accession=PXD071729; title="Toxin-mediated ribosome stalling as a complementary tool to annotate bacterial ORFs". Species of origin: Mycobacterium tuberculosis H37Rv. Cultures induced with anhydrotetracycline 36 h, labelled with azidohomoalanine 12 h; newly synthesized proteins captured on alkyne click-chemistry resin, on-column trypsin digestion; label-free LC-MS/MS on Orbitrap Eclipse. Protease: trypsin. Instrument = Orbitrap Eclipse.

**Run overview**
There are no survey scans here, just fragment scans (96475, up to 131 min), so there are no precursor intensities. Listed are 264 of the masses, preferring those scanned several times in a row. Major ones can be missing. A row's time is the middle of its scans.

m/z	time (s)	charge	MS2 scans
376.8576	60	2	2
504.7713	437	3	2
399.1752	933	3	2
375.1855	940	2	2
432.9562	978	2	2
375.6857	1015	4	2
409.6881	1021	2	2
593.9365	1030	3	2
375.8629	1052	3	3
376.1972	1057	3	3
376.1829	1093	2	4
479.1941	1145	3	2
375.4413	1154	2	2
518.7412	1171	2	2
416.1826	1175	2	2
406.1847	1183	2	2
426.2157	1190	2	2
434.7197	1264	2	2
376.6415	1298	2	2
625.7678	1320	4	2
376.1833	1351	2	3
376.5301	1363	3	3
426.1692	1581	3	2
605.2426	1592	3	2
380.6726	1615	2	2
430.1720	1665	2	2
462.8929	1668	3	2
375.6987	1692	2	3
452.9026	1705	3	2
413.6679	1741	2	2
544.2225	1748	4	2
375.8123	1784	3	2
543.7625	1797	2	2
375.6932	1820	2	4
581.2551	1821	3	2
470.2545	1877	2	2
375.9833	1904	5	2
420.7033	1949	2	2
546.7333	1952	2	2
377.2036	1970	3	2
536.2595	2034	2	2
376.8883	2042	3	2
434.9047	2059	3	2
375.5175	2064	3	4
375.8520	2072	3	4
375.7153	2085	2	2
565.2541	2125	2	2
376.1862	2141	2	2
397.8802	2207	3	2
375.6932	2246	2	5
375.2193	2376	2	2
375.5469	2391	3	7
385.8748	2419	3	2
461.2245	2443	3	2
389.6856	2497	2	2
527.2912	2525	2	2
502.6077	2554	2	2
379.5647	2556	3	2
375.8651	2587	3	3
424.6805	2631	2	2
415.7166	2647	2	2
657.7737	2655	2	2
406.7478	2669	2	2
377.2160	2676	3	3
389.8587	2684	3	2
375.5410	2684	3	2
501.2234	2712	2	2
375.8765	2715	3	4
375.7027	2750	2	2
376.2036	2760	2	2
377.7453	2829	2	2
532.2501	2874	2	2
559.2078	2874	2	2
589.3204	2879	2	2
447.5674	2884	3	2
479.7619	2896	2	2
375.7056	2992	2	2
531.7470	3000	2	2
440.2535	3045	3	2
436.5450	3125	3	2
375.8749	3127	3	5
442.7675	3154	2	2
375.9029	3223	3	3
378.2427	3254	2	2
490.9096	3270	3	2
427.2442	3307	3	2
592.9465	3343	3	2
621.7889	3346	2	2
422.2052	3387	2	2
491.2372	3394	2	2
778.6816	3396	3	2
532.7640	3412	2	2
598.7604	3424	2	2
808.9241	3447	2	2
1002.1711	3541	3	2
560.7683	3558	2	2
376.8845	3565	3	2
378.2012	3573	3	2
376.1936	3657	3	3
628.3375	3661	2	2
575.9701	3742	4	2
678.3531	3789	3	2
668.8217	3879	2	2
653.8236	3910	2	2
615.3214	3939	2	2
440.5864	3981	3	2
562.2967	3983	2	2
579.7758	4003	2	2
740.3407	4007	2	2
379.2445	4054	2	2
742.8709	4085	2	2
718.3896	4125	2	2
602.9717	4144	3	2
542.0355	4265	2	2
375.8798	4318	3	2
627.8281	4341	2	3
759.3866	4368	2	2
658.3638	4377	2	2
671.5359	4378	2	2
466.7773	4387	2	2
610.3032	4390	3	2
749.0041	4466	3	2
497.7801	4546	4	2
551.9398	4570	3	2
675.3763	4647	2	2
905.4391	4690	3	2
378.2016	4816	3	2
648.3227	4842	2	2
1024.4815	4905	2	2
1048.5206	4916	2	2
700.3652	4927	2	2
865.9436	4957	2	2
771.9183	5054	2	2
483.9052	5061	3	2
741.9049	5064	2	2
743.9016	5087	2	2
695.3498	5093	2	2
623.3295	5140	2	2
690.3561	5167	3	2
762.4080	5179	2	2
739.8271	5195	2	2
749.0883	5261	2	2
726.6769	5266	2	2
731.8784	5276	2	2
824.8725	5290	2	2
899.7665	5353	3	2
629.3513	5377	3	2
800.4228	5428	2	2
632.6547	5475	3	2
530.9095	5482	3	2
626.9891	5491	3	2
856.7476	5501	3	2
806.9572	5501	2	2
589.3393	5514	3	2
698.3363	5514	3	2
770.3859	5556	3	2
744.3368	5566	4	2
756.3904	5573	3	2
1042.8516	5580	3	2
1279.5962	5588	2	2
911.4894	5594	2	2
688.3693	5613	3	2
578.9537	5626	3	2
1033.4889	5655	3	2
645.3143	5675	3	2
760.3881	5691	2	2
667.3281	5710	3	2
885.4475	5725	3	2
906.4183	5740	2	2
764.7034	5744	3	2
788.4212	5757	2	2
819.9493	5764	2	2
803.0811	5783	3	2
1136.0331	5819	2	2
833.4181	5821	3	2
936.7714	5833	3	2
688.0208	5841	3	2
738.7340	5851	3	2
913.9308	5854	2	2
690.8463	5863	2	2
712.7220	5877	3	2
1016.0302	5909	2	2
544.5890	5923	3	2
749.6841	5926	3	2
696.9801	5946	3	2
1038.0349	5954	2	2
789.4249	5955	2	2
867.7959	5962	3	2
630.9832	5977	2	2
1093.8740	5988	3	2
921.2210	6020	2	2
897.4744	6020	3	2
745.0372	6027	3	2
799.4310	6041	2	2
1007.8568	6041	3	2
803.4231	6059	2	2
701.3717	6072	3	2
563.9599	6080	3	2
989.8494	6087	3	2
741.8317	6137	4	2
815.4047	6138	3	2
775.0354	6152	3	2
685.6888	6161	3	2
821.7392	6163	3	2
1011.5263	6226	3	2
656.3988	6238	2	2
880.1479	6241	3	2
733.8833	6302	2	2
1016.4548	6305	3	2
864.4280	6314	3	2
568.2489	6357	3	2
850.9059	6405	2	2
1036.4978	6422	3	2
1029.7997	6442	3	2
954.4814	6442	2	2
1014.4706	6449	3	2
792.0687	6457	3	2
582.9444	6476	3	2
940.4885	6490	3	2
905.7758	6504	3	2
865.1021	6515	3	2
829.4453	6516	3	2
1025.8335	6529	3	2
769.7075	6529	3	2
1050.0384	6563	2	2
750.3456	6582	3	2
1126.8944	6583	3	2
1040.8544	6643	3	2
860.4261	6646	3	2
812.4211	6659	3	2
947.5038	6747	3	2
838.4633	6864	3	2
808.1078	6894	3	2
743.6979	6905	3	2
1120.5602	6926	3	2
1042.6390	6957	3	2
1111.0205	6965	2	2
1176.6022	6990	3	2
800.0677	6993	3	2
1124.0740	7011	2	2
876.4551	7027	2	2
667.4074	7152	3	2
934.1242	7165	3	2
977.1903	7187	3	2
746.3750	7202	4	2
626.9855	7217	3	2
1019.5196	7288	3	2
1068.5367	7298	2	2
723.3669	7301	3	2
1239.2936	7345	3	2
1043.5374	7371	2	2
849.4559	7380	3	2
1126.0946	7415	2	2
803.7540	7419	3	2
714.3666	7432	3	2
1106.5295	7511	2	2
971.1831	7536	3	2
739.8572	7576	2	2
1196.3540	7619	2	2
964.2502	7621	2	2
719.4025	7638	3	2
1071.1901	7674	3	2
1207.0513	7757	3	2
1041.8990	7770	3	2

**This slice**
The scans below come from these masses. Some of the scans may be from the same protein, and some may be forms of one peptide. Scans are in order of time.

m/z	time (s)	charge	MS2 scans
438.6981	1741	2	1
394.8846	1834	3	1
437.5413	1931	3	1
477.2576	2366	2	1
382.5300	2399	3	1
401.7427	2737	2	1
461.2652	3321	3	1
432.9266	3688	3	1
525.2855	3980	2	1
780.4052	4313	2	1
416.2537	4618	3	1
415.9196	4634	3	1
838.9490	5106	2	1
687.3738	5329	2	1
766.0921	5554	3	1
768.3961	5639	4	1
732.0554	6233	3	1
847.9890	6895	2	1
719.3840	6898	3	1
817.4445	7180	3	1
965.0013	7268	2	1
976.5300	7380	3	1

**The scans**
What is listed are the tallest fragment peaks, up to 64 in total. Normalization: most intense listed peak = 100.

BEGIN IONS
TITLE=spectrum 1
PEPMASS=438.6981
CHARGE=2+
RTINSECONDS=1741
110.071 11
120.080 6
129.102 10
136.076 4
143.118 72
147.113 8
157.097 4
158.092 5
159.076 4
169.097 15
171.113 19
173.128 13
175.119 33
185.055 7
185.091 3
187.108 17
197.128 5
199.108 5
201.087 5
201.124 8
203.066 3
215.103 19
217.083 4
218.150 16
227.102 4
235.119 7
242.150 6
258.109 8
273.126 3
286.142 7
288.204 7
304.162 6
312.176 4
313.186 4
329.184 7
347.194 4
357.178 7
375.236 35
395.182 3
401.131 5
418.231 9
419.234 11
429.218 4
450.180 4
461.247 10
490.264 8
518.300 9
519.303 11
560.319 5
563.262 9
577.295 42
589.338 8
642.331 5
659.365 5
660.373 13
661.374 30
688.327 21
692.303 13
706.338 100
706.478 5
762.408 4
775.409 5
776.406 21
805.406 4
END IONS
Annotation: 157.097 [a2], 158.092 [y1-NH3], 175.119 [y1], 185.091 [b2], 273.126 [y4-H2O^2], 286.142 [a3], 395.182 [y6^2], 450.180 [y3], 563.262 [y4], 692.303 [y5]
Sequences that fit:
- SPELC[+57.0215]DR (90%)
Probably co-isolated: AVESDSLR (2+), giving 171.113 [b2], 288.204 [y2], 375.236 [y3], 490.264 [y4], 577.295 [y5], 706.338 [y6], 805.406 [y7]

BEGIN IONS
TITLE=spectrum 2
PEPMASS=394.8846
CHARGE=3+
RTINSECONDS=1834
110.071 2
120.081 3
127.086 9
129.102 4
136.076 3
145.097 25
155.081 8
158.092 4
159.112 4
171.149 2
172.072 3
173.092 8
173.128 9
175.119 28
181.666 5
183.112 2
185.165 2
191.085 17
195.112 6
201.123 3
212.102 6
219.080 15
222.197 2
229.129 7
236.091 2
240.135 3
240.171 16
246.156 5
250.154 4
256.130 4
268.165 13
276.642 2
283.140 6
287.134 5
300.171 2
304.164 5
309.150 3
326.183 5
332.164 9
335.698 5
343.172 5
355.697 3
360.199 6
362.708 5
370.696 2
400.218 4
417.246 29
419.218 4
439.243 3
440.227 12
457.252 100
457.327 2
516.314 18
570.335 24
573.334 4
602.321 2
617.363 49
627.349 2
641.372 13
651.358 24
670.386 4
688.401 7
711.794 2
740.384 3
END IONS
Annotation: nothing assigned
Sequences that fit: no reliable match

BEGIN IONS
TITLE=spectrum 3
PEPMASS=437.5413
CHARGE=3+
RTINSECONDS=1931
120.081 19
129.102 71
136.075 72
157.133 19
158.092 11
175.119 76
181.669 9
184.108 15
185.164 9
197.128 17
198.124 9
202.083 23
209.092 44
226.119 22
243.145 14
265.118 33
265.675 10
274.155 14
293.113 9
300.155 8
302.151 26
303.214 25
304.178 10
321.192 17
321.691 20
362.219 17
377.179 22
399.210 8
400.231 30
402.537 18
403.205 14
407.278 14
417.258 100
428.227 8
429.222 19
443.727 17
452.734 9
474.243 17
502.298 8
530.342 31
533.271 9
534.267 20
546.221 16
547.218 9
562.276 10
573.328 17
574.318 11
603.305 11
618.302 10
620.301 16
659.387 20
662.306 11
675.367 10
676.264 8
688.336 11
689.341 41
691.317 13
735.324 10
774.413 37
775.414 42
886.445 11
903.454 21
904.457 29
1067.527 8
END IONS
Annotation: 120.081 [immonium F], 158.092 [y1-NH3], 175.119 [y1], 377.179 [y3], 429.222 [b4], 533.271 [y5], 620.301 [y6], 691.317 [b6], 735.324 [y7]
Sequences that fit:
- RGQSFDSGVSDR (90%)
Probably co-isolated: NKYEDEINKR (3+), giving 243.145 [b2], 303.214 [y2], 417.258 [y3], 530.342 [y4], 659.387 [y5], 774.413 [y6], 903.454 [y7]

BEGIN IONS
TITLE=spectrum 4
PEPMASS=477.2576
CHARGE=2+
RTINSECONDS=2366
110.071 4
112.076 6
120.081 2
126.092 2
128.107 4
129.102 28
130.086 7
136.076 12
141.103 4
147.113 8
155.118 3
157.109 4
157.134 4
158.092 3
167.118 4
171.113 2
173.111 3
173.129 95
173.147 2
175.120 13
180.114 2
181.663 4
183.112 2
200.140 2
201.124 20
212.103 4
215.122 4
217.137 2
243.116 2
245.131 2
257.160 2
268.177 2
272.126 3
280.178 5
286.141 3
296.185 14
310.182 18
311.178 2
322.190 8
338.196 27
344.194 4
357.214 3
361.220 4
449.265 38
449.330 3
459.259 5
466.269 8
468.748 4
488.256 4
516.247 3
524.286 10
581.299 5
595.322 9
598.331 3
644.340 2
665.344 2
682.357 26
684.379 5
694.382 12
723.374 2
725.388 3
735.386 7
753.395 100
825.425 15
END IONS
Annotation: 136.076 [immonium Y], 157.109 [y1-H2O], 158.092 [y1-NH3], 171.113 [internal-VA], 173.129 [a2], 175.120 [y1], 183.112 [b2-H2O], 201.124 [b2], 257.160 [y2-NH3], 344.194 [y3-NH3], 361.220 [y3], 468.748 [p-NH3^2], 524.286 [y4], 595.322 [y5], 682.357 [y6], 735.386 [y7-H2O], 753.395 [y7]
Sequences that fit:
- TVASAYSVR (99%)

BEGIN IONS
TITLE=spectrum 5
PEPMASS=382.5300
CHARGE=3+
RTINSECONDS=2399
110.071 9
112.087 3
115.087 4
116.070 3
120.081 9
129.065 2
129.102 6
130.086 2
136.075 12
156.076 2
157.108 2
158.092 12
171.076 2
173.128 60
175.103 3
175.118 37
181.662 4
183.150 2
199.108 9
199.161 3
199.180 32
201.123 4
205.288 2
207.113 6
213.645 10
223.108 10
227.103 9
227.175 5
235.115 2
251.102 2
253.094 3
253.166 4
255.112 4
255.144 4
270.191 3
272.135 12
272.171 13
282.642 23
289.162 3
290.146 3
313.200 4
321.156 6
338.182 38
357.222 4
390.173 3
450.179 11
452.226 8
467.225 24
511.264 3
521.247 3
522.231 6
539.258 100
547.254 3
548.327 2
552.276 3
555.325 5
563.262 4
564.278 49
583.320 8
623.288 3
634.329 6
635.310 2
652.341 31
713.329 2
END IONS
Against scan 1, this peptide measures about 269.19 Da heavier. Recurring here: that scan's y1, y3 and y4.
Annotation: 112.087 [immonium R-NH3], 157.108 [y1-H2O], 158.092 [y1-NH3], 175.118 [y1], 253.166 [b2-NH3], 270.191 [b2], 272.135 [y2-H2O], 290.146 [y2], 357.222 [b3], 450.179 [y3], 555.325 [a5], 563.262 [y4], 583.320 [b5]
Sequences that fit:
- LRSPELC[+57.0215]DR (90%)

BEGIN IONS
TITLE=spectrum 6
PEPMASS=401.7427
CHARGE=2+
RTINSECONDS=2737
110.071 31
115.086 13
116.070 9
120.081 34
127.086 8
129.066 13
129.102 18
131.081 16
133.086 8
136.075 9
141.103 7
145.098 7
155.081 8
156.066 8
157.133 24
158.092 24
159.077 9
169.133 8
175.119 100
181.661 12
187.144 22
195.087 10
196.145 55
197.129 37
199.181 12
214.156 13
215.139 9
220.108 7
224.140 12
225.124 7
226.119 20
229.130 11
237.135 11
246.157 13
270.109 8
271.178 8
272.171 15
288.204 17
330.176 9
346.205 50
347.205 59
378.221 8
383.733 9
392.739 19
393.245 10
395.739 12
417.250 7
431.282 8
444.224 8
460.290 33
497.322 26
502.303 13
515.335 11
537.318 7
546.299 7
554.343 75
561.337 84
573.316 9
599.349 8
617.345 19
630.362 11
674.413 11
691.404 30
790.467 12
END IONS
Annotation: 158.092 [y1-NH3], 175.119 [y1], 214.156 [a2], 224.140 [b2-H2O], 225.124 [b2-NH3], 229.130 [y2-NH3], 246.157 [y2], 330.176 [y3-NH3], 347.205 [y3], 392.739 [p-H2O^2], 460.290 [y4], 561.337 [y5]
Sequences that fit:
- QLTLTAR (99%)
Probably co-isolated: APQFTGGGVVHGPKPR (4+), giving 272.171 [y2], 444.224 [b4], 497.322 [y4], 554.343 [y5], 691.404 [y6], 790.467 [y7]

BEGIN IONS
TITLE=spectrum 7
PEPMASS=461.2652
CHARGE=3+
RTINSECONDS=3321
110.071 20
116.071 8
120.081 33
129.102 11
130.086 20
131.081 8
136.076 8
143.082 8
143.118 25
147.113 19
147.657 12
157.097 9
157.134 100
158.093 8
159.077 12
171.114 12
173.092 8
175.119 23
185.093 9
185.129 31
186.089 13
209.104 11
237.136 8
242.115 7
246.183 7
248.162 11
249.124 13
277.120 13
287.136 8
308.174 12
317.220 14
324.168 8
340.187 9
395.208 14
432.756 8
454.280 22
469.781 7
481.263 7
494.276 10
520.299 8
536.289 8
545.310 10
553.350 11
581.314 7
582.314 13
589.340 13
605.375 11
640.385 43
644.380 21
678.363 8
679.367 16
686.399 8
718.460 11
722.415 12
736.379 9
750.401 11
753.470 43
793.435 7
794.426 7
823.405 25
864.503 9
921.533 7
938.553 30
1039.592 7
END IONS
Annotation: 110.071 [immonium H], 129.102 [y1-H2O], 130.086 [y1-NH3], 131.081 [internal-AS-CO], 143.118 [internal-AV-CO], 147.113 [y1], 157.134 [a2], 158.093 [internal-GQ-CO], 159.077 [internal-AS], 171.114 [internal-AV], 185.129 [b2], 186.089 [internal-GQ], 209.104 [internal-HA], 237.136 [internal-VH], 246.183 [y2], 287.136 [internal-TGQ], 308.174 [internal-VHA], 317.220 [y3], 324.168 [internal-SVH], 395.208 [internal-SVHA], 432.756 [y8-NH3^2], 454.280 [y4], 469.781 [y9^2], 520.299 [y10^2], 553.350 [y5], 640.385 [y6], 753.470 [y7], 864.503 [y8-NH3], 921.533 [y9-NH3], 938.553 [y9], 1039.592 [y10]
Sequences that fit:
- ALASTGQLSVHAVK (99%)

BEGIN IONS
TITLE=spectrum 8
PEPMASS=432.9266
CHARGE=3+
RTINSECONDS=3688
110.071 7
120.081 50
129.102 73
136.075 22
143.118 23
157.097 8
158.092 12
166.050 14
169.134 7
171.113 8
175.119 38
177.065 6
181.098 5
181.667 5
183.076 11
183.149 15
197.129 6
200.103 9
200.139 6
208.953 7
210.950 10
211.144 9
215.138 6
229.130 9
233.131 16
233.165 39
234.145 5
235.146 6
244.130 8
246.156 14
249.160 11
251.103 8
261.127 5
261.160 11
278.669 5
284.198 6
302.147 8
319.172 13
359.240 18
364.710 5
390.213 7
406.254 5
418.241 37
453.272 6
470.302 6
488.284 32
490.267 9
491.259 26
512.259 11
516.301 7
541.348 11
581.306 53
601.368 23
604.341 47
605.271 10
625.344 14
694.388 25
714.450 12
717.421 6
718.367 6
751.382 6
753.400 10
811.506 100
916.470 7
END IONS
Annotation: 158.092 [y1-NH3], 175.119 [y1], 183.076 [b2-NH3], 200.103 [b2], 229.130 [y2-NH3], 246.156 [y2], 359.240 [y3], 406.254 [y7^2], 453.272 [internal-PLIE], 470.302 [y8^2], 488.284 [y4], 601.368 [y5], 714.450 [y6], 811.506 [y7]
Sequences that fit:
- AQSAKPLIEIAR (99%)
Probably co-isolated: GLLYVSGR (2+), giving 171.113 [b2], 284.198 [b3], 319.172 [y3], 418.241 [y4], 581.306 [y5], 694.388 [y6]

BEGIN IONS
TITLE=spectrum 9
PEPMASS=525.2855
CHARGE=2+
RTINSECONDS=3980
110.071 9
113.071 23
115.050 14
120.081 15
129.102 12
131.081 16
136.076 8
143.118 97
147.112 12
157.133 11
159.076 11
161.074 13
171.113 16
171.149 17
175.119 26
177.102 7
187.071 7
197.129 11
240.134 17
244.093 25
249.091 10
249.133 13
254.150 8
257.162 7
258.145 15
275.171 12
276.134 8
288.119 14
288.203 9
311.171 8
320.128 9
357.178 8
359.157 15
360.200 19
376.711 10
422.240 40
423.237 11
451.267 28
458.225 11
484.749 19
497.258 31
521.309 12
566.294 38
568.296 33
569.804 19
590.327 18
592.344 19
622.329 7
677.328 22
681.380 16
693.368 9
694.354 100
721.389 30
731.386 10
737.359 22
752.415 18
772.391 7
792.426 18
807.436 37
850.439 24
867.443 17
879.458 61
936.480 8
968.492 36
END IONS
Annotation: 120.081 [immonium F], 129.102 [y1-H2O], 143.118 [a2], 147.112 [y1], 171.113 [b2], 240.134 [b3-H2O], 257.162 [y2-H2O], 258.145 [b3], 275.171 [y2], 288.119 [internal-SAE], 311.171 [b4-H2O], 359.157 [internal-SAEA], 422.240 [y3], 458.225 [b5], 521.309 [y4], 592.344 [y5], 721.389 [y6], 792.426 [y7], 879.458 [y8]
Sequences that fit:
- GISAEAVFQK (99%)
Probably co-isolated: GGEIQDYLR (2+), giving 115.050 [b2], 175.119 [y1], 244.093 [b3], 288.203 [y2], 357.178 [b4], 451.267 [y3], 566.294 [y4], 694.354 [y5], 807.436 [y6], 936.480 [y7]

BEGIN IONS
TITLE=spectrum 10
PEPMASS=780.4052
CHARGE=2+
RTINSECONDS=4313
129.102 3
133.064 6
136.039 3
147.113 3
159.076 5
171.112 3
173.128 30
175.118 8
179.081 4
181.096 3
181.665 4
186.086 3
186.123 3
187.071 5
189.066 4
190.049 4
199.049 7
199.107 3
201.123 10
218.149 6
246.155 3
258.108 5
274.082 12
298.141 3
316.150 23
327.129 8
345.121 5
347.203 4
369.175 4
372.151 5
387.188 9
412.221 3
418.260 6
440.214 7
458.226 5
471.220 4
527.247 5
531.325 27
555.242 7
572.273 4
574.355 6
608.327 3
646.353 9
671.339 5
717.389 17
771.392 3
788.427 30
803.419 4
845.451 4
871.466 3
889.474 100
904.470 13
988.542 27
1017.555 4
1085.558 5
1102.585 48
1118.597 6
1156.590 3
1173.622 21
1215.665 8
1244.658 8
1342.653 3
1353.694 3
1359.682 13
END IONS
Annotation: 159.076 [internal-DA-CO], 173.128 [a2], 175.118 [y1], 186.086 [internal-AN], 187.071 [internal-DA], 201.123 [b2], 246.155 [y2], 258.108 [internal-DAA], 298.141 [b3-H2O], 316.150 [b3], 347.203 [y3], 369.175 [b4-H2O], 372.151 [internal-DAAN], 387.188 [b4], 440.214 [b5-H2O], 458.226 [b5], 531.325 [y5], 555.242 [b6-NH3], 572.273 [b6], 646.353 [y6], 671.339 [b7], 717.389 [y7], 771.392 [p-H2O^2], 788.427 [y8], 871.466 [y9-H2O], 889.474 [y9], 988.542 [y10], 1085.558 [y11-NH3], 1102.585 [y11], 1156.590 [y12-NH3], 1173.622 [y12], 1244.658 [y13], 1342.653 [y14-NH3], 1359.682 [y14]
Sequences that fit:
- SIDAANVTAADLATAR (99%)

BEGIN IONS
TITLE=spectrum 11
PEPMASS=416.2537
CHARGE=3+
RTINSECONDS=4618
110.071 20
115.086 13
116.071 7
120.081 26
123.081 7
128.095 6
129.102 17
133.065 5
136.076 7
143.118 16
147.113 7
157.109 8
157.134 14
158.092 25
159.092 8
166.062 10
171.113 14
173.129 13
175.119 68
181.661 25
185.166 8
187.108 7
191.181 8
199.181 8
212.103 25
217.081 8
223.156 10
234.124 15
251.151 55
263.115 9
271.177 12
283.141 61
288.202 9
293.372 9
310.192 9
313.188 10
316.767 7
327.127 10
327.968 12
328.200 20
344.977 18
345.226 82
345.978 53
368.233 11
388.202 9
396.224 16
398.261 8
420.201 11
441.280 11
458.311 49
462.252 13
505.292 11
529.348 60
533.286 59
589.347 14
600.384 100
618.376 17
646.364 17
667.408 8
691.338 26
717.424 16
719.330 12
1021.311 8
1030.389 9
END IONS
Annotation: 110.071 [immonium H], 143.118 [internal-LG-CO], 157.109 [y1-H2O], 158.092 [y1-NH3], 171.113 [internal-LG], 175.119 [y1], 212.103 [internal-PN], 223.156 [a2], 251.151 [b2], 271.177 [y2-NH3], 283.141 [internal-PNA], 288.202 [y2], 313.188 [internal-AALG], 328.200 [y3-NH3], 345.226 [y3], 396.224 [internal-PNAI], 420.201 [internal-HPNA], 441.280 [y4-NH3], 458.311 [y4], 462.252 [b4], 505.292 [a5], 529.348 [y5], 533.286 [b5], 600.384 [y6], 618.376 [a6], 646.364 [b6]
Sequences that fit:
- LHPNAIAALGIR picked at isotope +1 (99%)

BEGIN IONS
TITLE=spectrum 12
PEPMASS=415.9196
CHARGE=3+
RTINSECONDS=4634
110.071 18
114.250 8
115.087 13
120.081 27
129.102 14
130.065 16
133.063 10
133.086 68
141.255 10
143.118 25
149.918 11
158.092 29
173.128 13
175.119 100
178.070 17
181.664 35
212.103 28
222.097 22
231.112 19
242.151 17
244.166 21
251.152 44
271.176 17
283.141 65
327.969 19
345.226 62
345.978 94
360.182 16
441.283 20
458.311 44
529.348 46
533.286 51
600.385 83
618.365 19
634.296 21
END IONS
Annotation: 110.071 [immonium H], 158.092 [y1-NH3], 175.119 [y1], 212.103 [internal-PN], 242.151 [internal-ALG], 251.152 [b2], 271.176 [y2-NH3], 283.141 [internal-PNA], 345.226 [y3], 441.283 [y4-NH3], 458.311 [y4], 529.348 [y5], 533.286 [b5], 600.385 [y6]
Sequences that fit:
- LHPNAIAALGIR (99%)

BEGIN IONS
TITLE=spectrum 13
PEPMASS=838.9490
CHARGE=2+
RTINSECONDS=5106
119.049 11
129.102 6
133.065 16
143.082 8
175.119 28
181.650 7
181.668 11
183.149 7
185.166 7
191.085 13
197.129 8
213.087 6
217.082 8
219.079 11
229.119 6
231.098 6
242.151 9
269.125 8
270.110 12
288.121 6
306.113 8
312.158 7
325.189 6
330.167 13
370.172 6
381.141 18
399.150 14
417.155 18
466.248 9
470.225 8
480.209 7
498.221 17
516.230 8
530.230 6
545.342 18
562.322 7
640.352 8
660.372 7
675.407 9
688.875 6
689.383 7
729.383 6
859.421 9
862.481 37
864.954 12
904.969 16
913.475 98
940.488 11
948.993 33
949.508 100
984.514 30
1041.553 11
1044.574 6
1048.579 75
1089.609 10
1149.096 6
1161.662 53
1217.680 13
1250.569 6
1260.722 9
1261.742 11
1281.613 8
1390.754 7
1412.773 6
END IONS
Annotation: 175.119 [y1], 270.110 [b3-H2O], 288.121 [b3], 312.158 [internal-TEV-H2O], 330.167 [internal-TEV], 399.150 [b4-H2O], 417.155 [b4], 466.248 [y4], 498.221 [b5-H2O], 516.230 [b5], 862.481 [y8], 949.508 [y9], 1048.579 [y10], 1161.662 [y11], 1260.722 [y12]
Sequences that fit:
- EGTEVIVSPVTVYGAR (98%)
Probably co-isolated: SMSELAAPGNTPSLDEVRDKIER (3+), giving 219.079 [b2], 306.113 [b3], 545.342 [y4], 660.372 [y5], 1044.574 [y8]

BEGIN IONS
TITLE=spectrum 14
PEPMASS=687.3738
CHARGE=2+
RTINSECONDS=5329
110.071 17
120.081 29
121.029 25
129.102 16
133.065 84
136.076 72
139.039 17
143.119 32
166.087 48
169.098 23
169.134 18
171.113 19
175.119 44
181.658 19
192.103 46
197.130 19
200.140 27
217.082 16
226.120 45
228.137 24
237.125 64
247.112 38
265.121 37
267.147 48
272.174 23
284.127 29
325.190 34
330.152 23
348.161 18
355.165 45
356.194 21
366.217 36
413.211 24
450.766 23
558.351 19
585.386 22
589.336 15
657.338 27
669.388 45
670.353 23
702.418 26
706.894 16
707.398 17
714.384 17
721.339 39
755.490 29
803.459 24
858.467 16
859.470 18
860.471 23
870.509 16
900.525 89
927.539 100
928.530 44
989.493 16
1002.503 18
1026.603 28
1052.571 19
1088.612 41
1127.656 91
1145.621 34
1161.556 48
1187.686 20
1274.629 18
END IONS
Annotation: 175.119 [y1], 247.112 [b2], 272.174 [y2], 330.152 [b3-H2O], 348.161 [b3], 585.386 [y5], 755.490 [y7], 870.509 [y8], 927.539 [y9], 989.493 [b10], 1026.603 [y10], 1127.656 [y11]
Sequences that fit:
- VM[+15.9949]TVGDAVSLLPR (90%)

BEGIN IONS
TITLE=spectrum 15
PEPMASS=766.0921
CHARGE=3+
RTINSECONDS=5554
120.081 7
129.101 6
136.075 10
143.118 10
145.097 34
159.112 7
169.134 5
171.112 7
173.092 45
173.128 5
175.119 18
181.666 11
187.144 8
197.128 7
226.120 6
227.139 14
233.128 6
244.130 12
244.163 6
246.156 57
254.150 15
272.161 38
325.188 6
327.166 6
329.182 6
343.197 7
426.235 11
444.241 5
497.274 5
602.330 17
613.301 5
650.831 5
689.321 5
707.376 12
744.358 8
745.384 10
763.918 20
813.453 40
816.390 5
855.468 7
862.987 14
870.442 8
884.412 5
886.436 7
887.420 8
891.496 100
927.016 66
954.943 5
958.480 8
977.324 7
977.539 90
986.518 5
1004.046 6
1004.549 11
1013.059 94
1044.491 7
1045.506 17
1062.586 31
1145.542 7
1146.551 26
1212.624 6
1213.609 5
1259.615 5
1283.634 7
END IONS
Annotation: 143.118 [internal-AV-CO], 145.097 [a2], 171.112 [internal-AV], 173.092 [b2], 175.119 [y1], 226.120 [internal-ATA-H2O], 244.130 [internal-ATA], 244.163 [a3], 246.156 [y2], 254.150 [b3-H2O], 272.161 [b3], 325.188 [b4-H2O], 329.182 [internal-TAGV], 343.197 [b4], 426.235 [b5-H2O], 444.241 [b5], 497.274 [b6-H2O], 602.330 [y5], 650.831 [y12^2], 707.376 [y13^2], 763.918 [y14^2], 813.453 [y15^2], 862.987 [y16^2], 891.496 [y17^2], 927.016 [y18^2], 977.539 [y19^2], 1004.046 [y20-H2O^2], 1004.549 [y20-NH3^2], 1013.059 [y20^2], 1062.586 [y21^2], 1283.634 [y12-NH3]
Sequences that fit:
- TAVATAGVVLIATSARPDQLDAR (99%)

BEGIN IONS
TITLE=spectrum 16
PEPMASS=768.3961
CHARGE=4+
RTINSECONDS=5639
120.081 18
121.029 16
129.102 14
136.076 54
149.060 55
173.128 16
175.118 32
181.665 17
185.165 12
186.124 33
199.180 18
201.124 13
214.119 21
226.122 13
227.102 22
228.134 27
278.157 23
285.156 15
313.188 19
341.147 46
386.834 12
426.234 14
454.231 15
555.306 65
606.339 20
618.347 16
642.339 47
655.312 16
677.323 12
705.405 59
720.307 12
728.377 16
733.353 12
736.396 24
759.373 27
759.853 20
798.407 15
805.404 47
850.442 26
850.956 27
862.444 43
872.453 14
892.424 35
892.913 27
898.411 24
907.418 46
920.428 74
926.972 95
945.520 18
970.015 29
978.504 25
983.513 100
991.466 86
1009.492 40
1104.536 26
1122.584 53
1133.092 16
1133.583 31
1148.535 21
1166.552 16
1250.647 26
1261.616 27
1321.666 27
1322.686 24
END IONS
Annotation: 136.076 [immonium Y], 175.118 [y1], 228.134 [b2], 278.157 [y4^2], 555.306 [y4], 606.339 [b5], 642.339 [y5], 705.405 [b6], 805.404 [y6], 862.444 [b15^2], 920.428 [y7], 926.972 [b16^2], 983.513 [b17^2], 991.466 [y8], 1133.092 [b20^2]
Sequences that fit:
- INLQHVPADQRPPQEELIADYSPWPR picked at isotope +1 (90%)

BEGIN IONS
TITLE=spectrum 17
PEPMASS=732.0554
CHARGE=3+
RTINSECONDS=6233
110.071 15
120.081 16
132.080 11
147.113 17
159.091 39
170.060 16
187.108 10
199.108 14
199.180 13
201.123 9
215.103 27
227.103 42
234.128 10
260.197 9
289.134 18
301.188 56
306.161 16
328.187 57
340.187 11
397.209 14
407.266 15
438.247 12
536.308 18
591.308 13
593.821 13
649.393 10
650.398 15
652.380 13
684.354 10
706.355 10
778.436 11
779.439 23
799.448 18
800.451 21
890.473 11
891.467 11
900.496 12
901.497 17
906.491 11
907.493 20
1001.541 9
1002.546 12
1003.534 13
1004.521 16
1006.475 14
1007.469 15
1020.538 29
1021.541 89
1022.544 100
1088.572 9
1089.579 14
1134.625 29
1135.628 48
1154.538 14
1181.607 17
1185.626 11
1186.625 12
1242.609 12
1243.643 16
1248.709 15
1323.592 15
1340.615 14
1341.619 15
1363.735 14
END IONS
Annotation: 110.071 [immonium H], 120.081 [immonium F], 159.091 [immonium W], 397.209 [b4-NH3], 591.308 [y10^2], 684.354 [y11^2], 706.355 [y6], 890.473 [y15^2], 1181.607 [y10]
Sequences that fit:
- QALTEAVLWPLQHPDTFAR picked at isotope +1 (45%)

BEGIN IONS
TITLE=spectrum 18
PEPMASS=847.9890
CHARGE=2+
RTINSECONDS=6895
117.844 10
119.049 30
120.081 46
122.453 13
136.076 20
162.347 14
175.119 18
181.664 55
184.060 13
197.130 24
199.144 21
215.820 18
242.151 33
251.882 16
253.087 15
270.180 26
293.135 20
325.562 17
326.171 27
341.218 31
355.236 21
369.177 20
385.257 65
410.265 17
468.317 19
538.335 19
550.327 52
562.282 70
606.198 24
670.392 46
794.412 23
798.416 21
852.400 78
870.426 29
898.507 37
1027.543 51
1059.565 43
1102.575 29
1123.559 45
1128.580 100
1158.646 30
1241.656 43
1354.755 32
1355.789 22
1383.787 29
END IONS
Annotation: 175.119 [y1], 199.144 [b2], 242.151 [internal-VAA], 270.180 [b3], 326.171 [internal-IDP], 341.218 [b4], 355.236 [internal-VAAL], 385.257 [y3], 670.392 [y6], 898.507 [y8], 1027.543 [y9], 1128.580 [y10], 1241.656 [y11], 1354.755 [y12]
Sequences that fit:
- VVAALLTELDGIDPLR (99%)

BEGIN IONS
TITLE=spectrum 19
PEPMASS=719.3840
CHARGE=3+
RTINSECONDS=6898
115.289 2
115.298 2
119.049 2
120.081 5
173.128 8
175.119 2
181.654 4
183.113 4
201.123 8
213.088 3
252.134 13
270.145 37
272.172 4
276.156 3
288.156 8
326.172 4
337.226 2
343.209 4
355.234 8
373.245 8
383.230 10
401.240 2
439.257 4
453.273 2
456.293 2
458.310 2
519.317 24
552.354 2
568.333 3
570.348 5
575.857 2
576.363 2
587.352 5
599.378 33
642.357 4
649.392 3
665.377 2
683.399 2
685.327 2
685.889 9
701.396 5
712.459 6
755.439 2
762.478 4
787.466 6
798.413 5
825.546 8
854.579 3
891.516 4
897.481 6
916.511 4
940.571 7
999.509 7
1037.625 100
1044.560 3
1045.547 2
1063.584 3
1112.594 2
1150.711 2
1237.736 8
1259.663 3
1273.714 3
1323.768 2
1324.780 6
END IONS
Annotation: 120.081 [immonium F], 175.119 [y1], 272.172 [y2], 343.209 [y3], 456.293 [y4], 642.357 [y6], 685.327 [b7], 755.439 [y7], 798.413 [b8], 897.481 [b9], 999.509 [y9], 1112.594 [y10], 1259.663 [y11]
Sequences that fit:
- ARDSAPSLVFLDELDALAPR (90%)
Probably co-isolated: ISSLPDLLPLLEK (2+), giving 201.123 [b2], 276.156 [y2], 288.156 [b3], 401.240 [b4], 599.378 [y5], 712.459 [y6], 825.546 [y7], 940.571 [y8], 1037.625 [y9], 1150.711 [y10], 1237.736 [y11], 1324.780 [y12]

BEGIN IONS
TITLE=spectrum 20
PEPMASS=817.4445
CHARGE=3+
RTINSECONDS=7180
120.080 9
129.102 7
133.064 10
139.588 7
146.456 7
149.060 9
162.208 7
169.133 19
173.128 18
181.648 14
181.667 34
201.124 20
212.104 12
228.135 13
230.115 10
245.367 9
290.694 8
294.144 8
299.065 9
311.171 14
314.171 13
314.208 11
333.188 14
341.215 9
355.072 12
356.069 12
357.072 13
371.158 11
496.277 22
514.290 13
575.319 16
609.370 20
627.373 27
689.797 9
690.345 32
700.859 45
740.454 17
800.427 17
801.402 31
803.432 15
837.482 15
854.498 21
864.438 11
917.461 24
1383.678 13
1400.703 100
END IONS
Annotation: 173.128 [a2], 201.124 [b2], 212.104 [internal-NP], 228.135 [internal-LN], 311.171 [internal-NPV], 314.171 [internal-LEA], 314.208 [b3], 333.188 [y3], 371.158 [internal-PTGD], 496.277 [b5-H2O], 514.290 [b5], 575.319 [y5], 609.370 [b6-H2O], 627.373 [b6], 690.345 [y6], 700.859 [y13^2], 740.454 [b7], 803.432 [y7], 837.482 [b8-NH3], 854.498 [b8], 917.461 [y8], 1383.678 [y13-NH3], 1400.703 [y13]
Sequences that fit:
- SLLEALLNPVPTGDLNLDEIASR (99%)

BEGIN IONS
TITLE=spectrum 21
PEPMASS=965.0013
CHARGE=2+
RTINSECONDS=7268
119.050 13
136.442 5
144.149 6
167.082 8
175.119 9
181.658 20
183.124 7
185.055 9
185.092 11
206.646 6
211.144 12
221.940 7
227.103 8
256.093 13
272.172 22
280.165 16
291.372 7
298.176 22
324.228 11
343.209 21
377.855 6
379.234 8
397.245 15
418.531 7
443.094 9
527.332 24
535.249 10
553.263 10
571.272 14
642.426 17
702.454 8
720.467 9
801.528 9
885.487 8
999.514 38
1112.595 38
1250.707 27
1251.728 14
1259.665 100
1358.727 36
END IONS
Relative to scan 19, the neutral mass is about 227.14 Da lighter. Recurring here: that scan's y1, y2, y3, y9, y10 and y11. Shifted by that mass: that scan's b8 to 571.272 (b6 here).
Annotation: 167.082 [internal-PS-H2O], 175.119 [y1], 185.055 [b2-H2O], 185.092 [internal-PS], 256.093 [b3-H2O], 272.172 [y2], 280.165 [internal-PSL-H2O], 298.176 [internal-PSL], 343.209 [y3], 397.245 [internal-PSLV], 527.332 [y5], 553.263 [b6-H2O], 571.272 [b6], 999.514 [y9], 1112.595 [y10], 1259.665 [y11], 1358.727 [y12]
Sequences that fit:
- DSAPSLVFLDELDALAPR (90%)

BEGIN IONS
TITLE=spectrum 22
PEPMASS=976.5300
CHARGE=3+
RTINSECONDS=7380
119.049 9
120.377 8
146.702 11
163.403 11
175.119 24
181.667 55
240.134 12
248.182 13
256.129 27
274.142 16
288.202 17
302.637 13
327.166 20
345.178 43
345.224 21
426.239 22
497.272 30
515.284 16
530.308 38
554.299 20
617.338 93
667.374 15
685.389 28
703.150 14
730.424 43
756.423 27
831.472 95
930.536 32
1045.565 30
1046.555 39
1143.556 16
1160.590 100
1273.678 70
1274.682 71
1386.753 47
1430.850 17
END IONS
Annotation: 175.119 [y1], 256.129 [b3-H2O], 274.142 [b3], 288.202 [y2], 327.166 [b4-H2O], 345.178 [b4], 345.224 [y3], 426.239 [b5-H2O], 497.272 [b6-H2O], 515.284 [b6], 530.308 [y5], 554.299 [b7-H2O], 617.338 [y6], 667.374 [b8-H2O], 685.389 [b8], 730.424 [y7], 756.423 [b9], 831.472 [y8], 930.536 [y9], 1045.565 [y10], 1143.556 [y11-NH3], 1160.590 [y11], 1273.678 [y12], 1274.682 [y12 isotope], 1386.753 [y13]
Sequences that fit:
- TTAAVAGLAAADTAVGTVLLDDVTLSNAGLR (99%)

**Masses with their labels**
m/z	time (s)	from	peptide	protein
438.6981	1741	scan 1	SPELC[+57.0215]DR	Conserved ATPase (P96281)
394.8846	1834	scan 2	unknown	-
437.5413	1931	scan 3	RGQSFDSGVSDR	Conserved ATPase (P96281)
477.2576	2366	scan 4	TVASAYSVR	DNA ligase D polymerase domain-containing protein (P95226)
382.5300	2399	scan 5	LRSPELC[+57.0215]DR	Conserved ATPase (P96281)
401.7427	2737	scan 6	QLTLTAR	Conserved ATPase (P96281)
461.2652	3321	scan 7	ALASTGQLSVHAVK	Conserved ATPase (P96281)
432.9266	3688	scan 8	AQSAKPLIEIAR	DNA ligase D polymerase domain-containing protein (P95226)
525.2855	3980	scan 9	GISAEAVFQK	DNA ligase D polymerase domain-containing protein (P95226)
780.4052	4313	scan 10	SIDAANVTAADLATAR	Conserved ATPase (P96281)
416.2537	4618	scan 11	LHPNAIAALGIR picked at isotope +1	Conserved ATPase (P96281)
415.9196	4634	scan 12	LHPNAIAALGIR	Conserved ATPase (P96281)
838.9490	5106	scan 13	EGTEVIVSPVTVYGAR	Conserved ATPase (P96281)
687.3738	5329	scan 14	VM[+15.9949]TVGDAVSLLPR	Conserved ATPase (P96281)
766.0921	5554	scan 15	TAVATAGVVLIATSARPDQLDAR	Conserved ATPase (P96281)
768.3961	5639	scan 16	INLQHVPADQRPPQEELIADYSPWPR picked at isotope +1	DNA ligase D polymerase domain-containing protein (P95226)
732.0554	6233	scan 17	QALTEAVLWPLQHPDTFAR picked at isotope +1 (only a guess)	Conserved ATPase (P96281), if the peptide is right
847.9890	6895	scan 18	VVAALLTELDGIDPLR	Conserved ATPase (P96281)
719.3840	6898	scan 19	ARDSAPSLVFLDELDALAPR	Conserved ATPase (P96281)
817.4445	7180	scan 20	SLLEALLNPVPTGDLNLDEIASR	Conserved ATPase (P96281)
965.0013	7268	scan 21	DSAPSLVFLDELDALAPR	Conserved ATPase (P96281)
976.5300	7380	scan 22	TTAAVAGLAAADTAVGTVLLDDVTLSNAGLR	Conserved ATPase (P96281)

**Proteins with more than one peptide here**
- Scans 1, 3, 5, 6, 7, 10, 11, 12, 13, 14, 15, 18, 19, 20, 21 and 22: 15 peptides of Conserved ATPase (Rv0435c, P96281). These scans cover residues 9-15, 30-41, 53-99, 126-138, 333-364, 378-400, 517-530, 553-600 and 687-702 of its 728 residues. Scan 17 may belong here too.
- Scans 4, 8, 9 and 16: 4 peptides of DNA ligase D polymerase domain-containing protein (Rv0269c, P95226). These scans cover residues 69-78, 240-248, 314-325 and 372-397 of its 397 residues.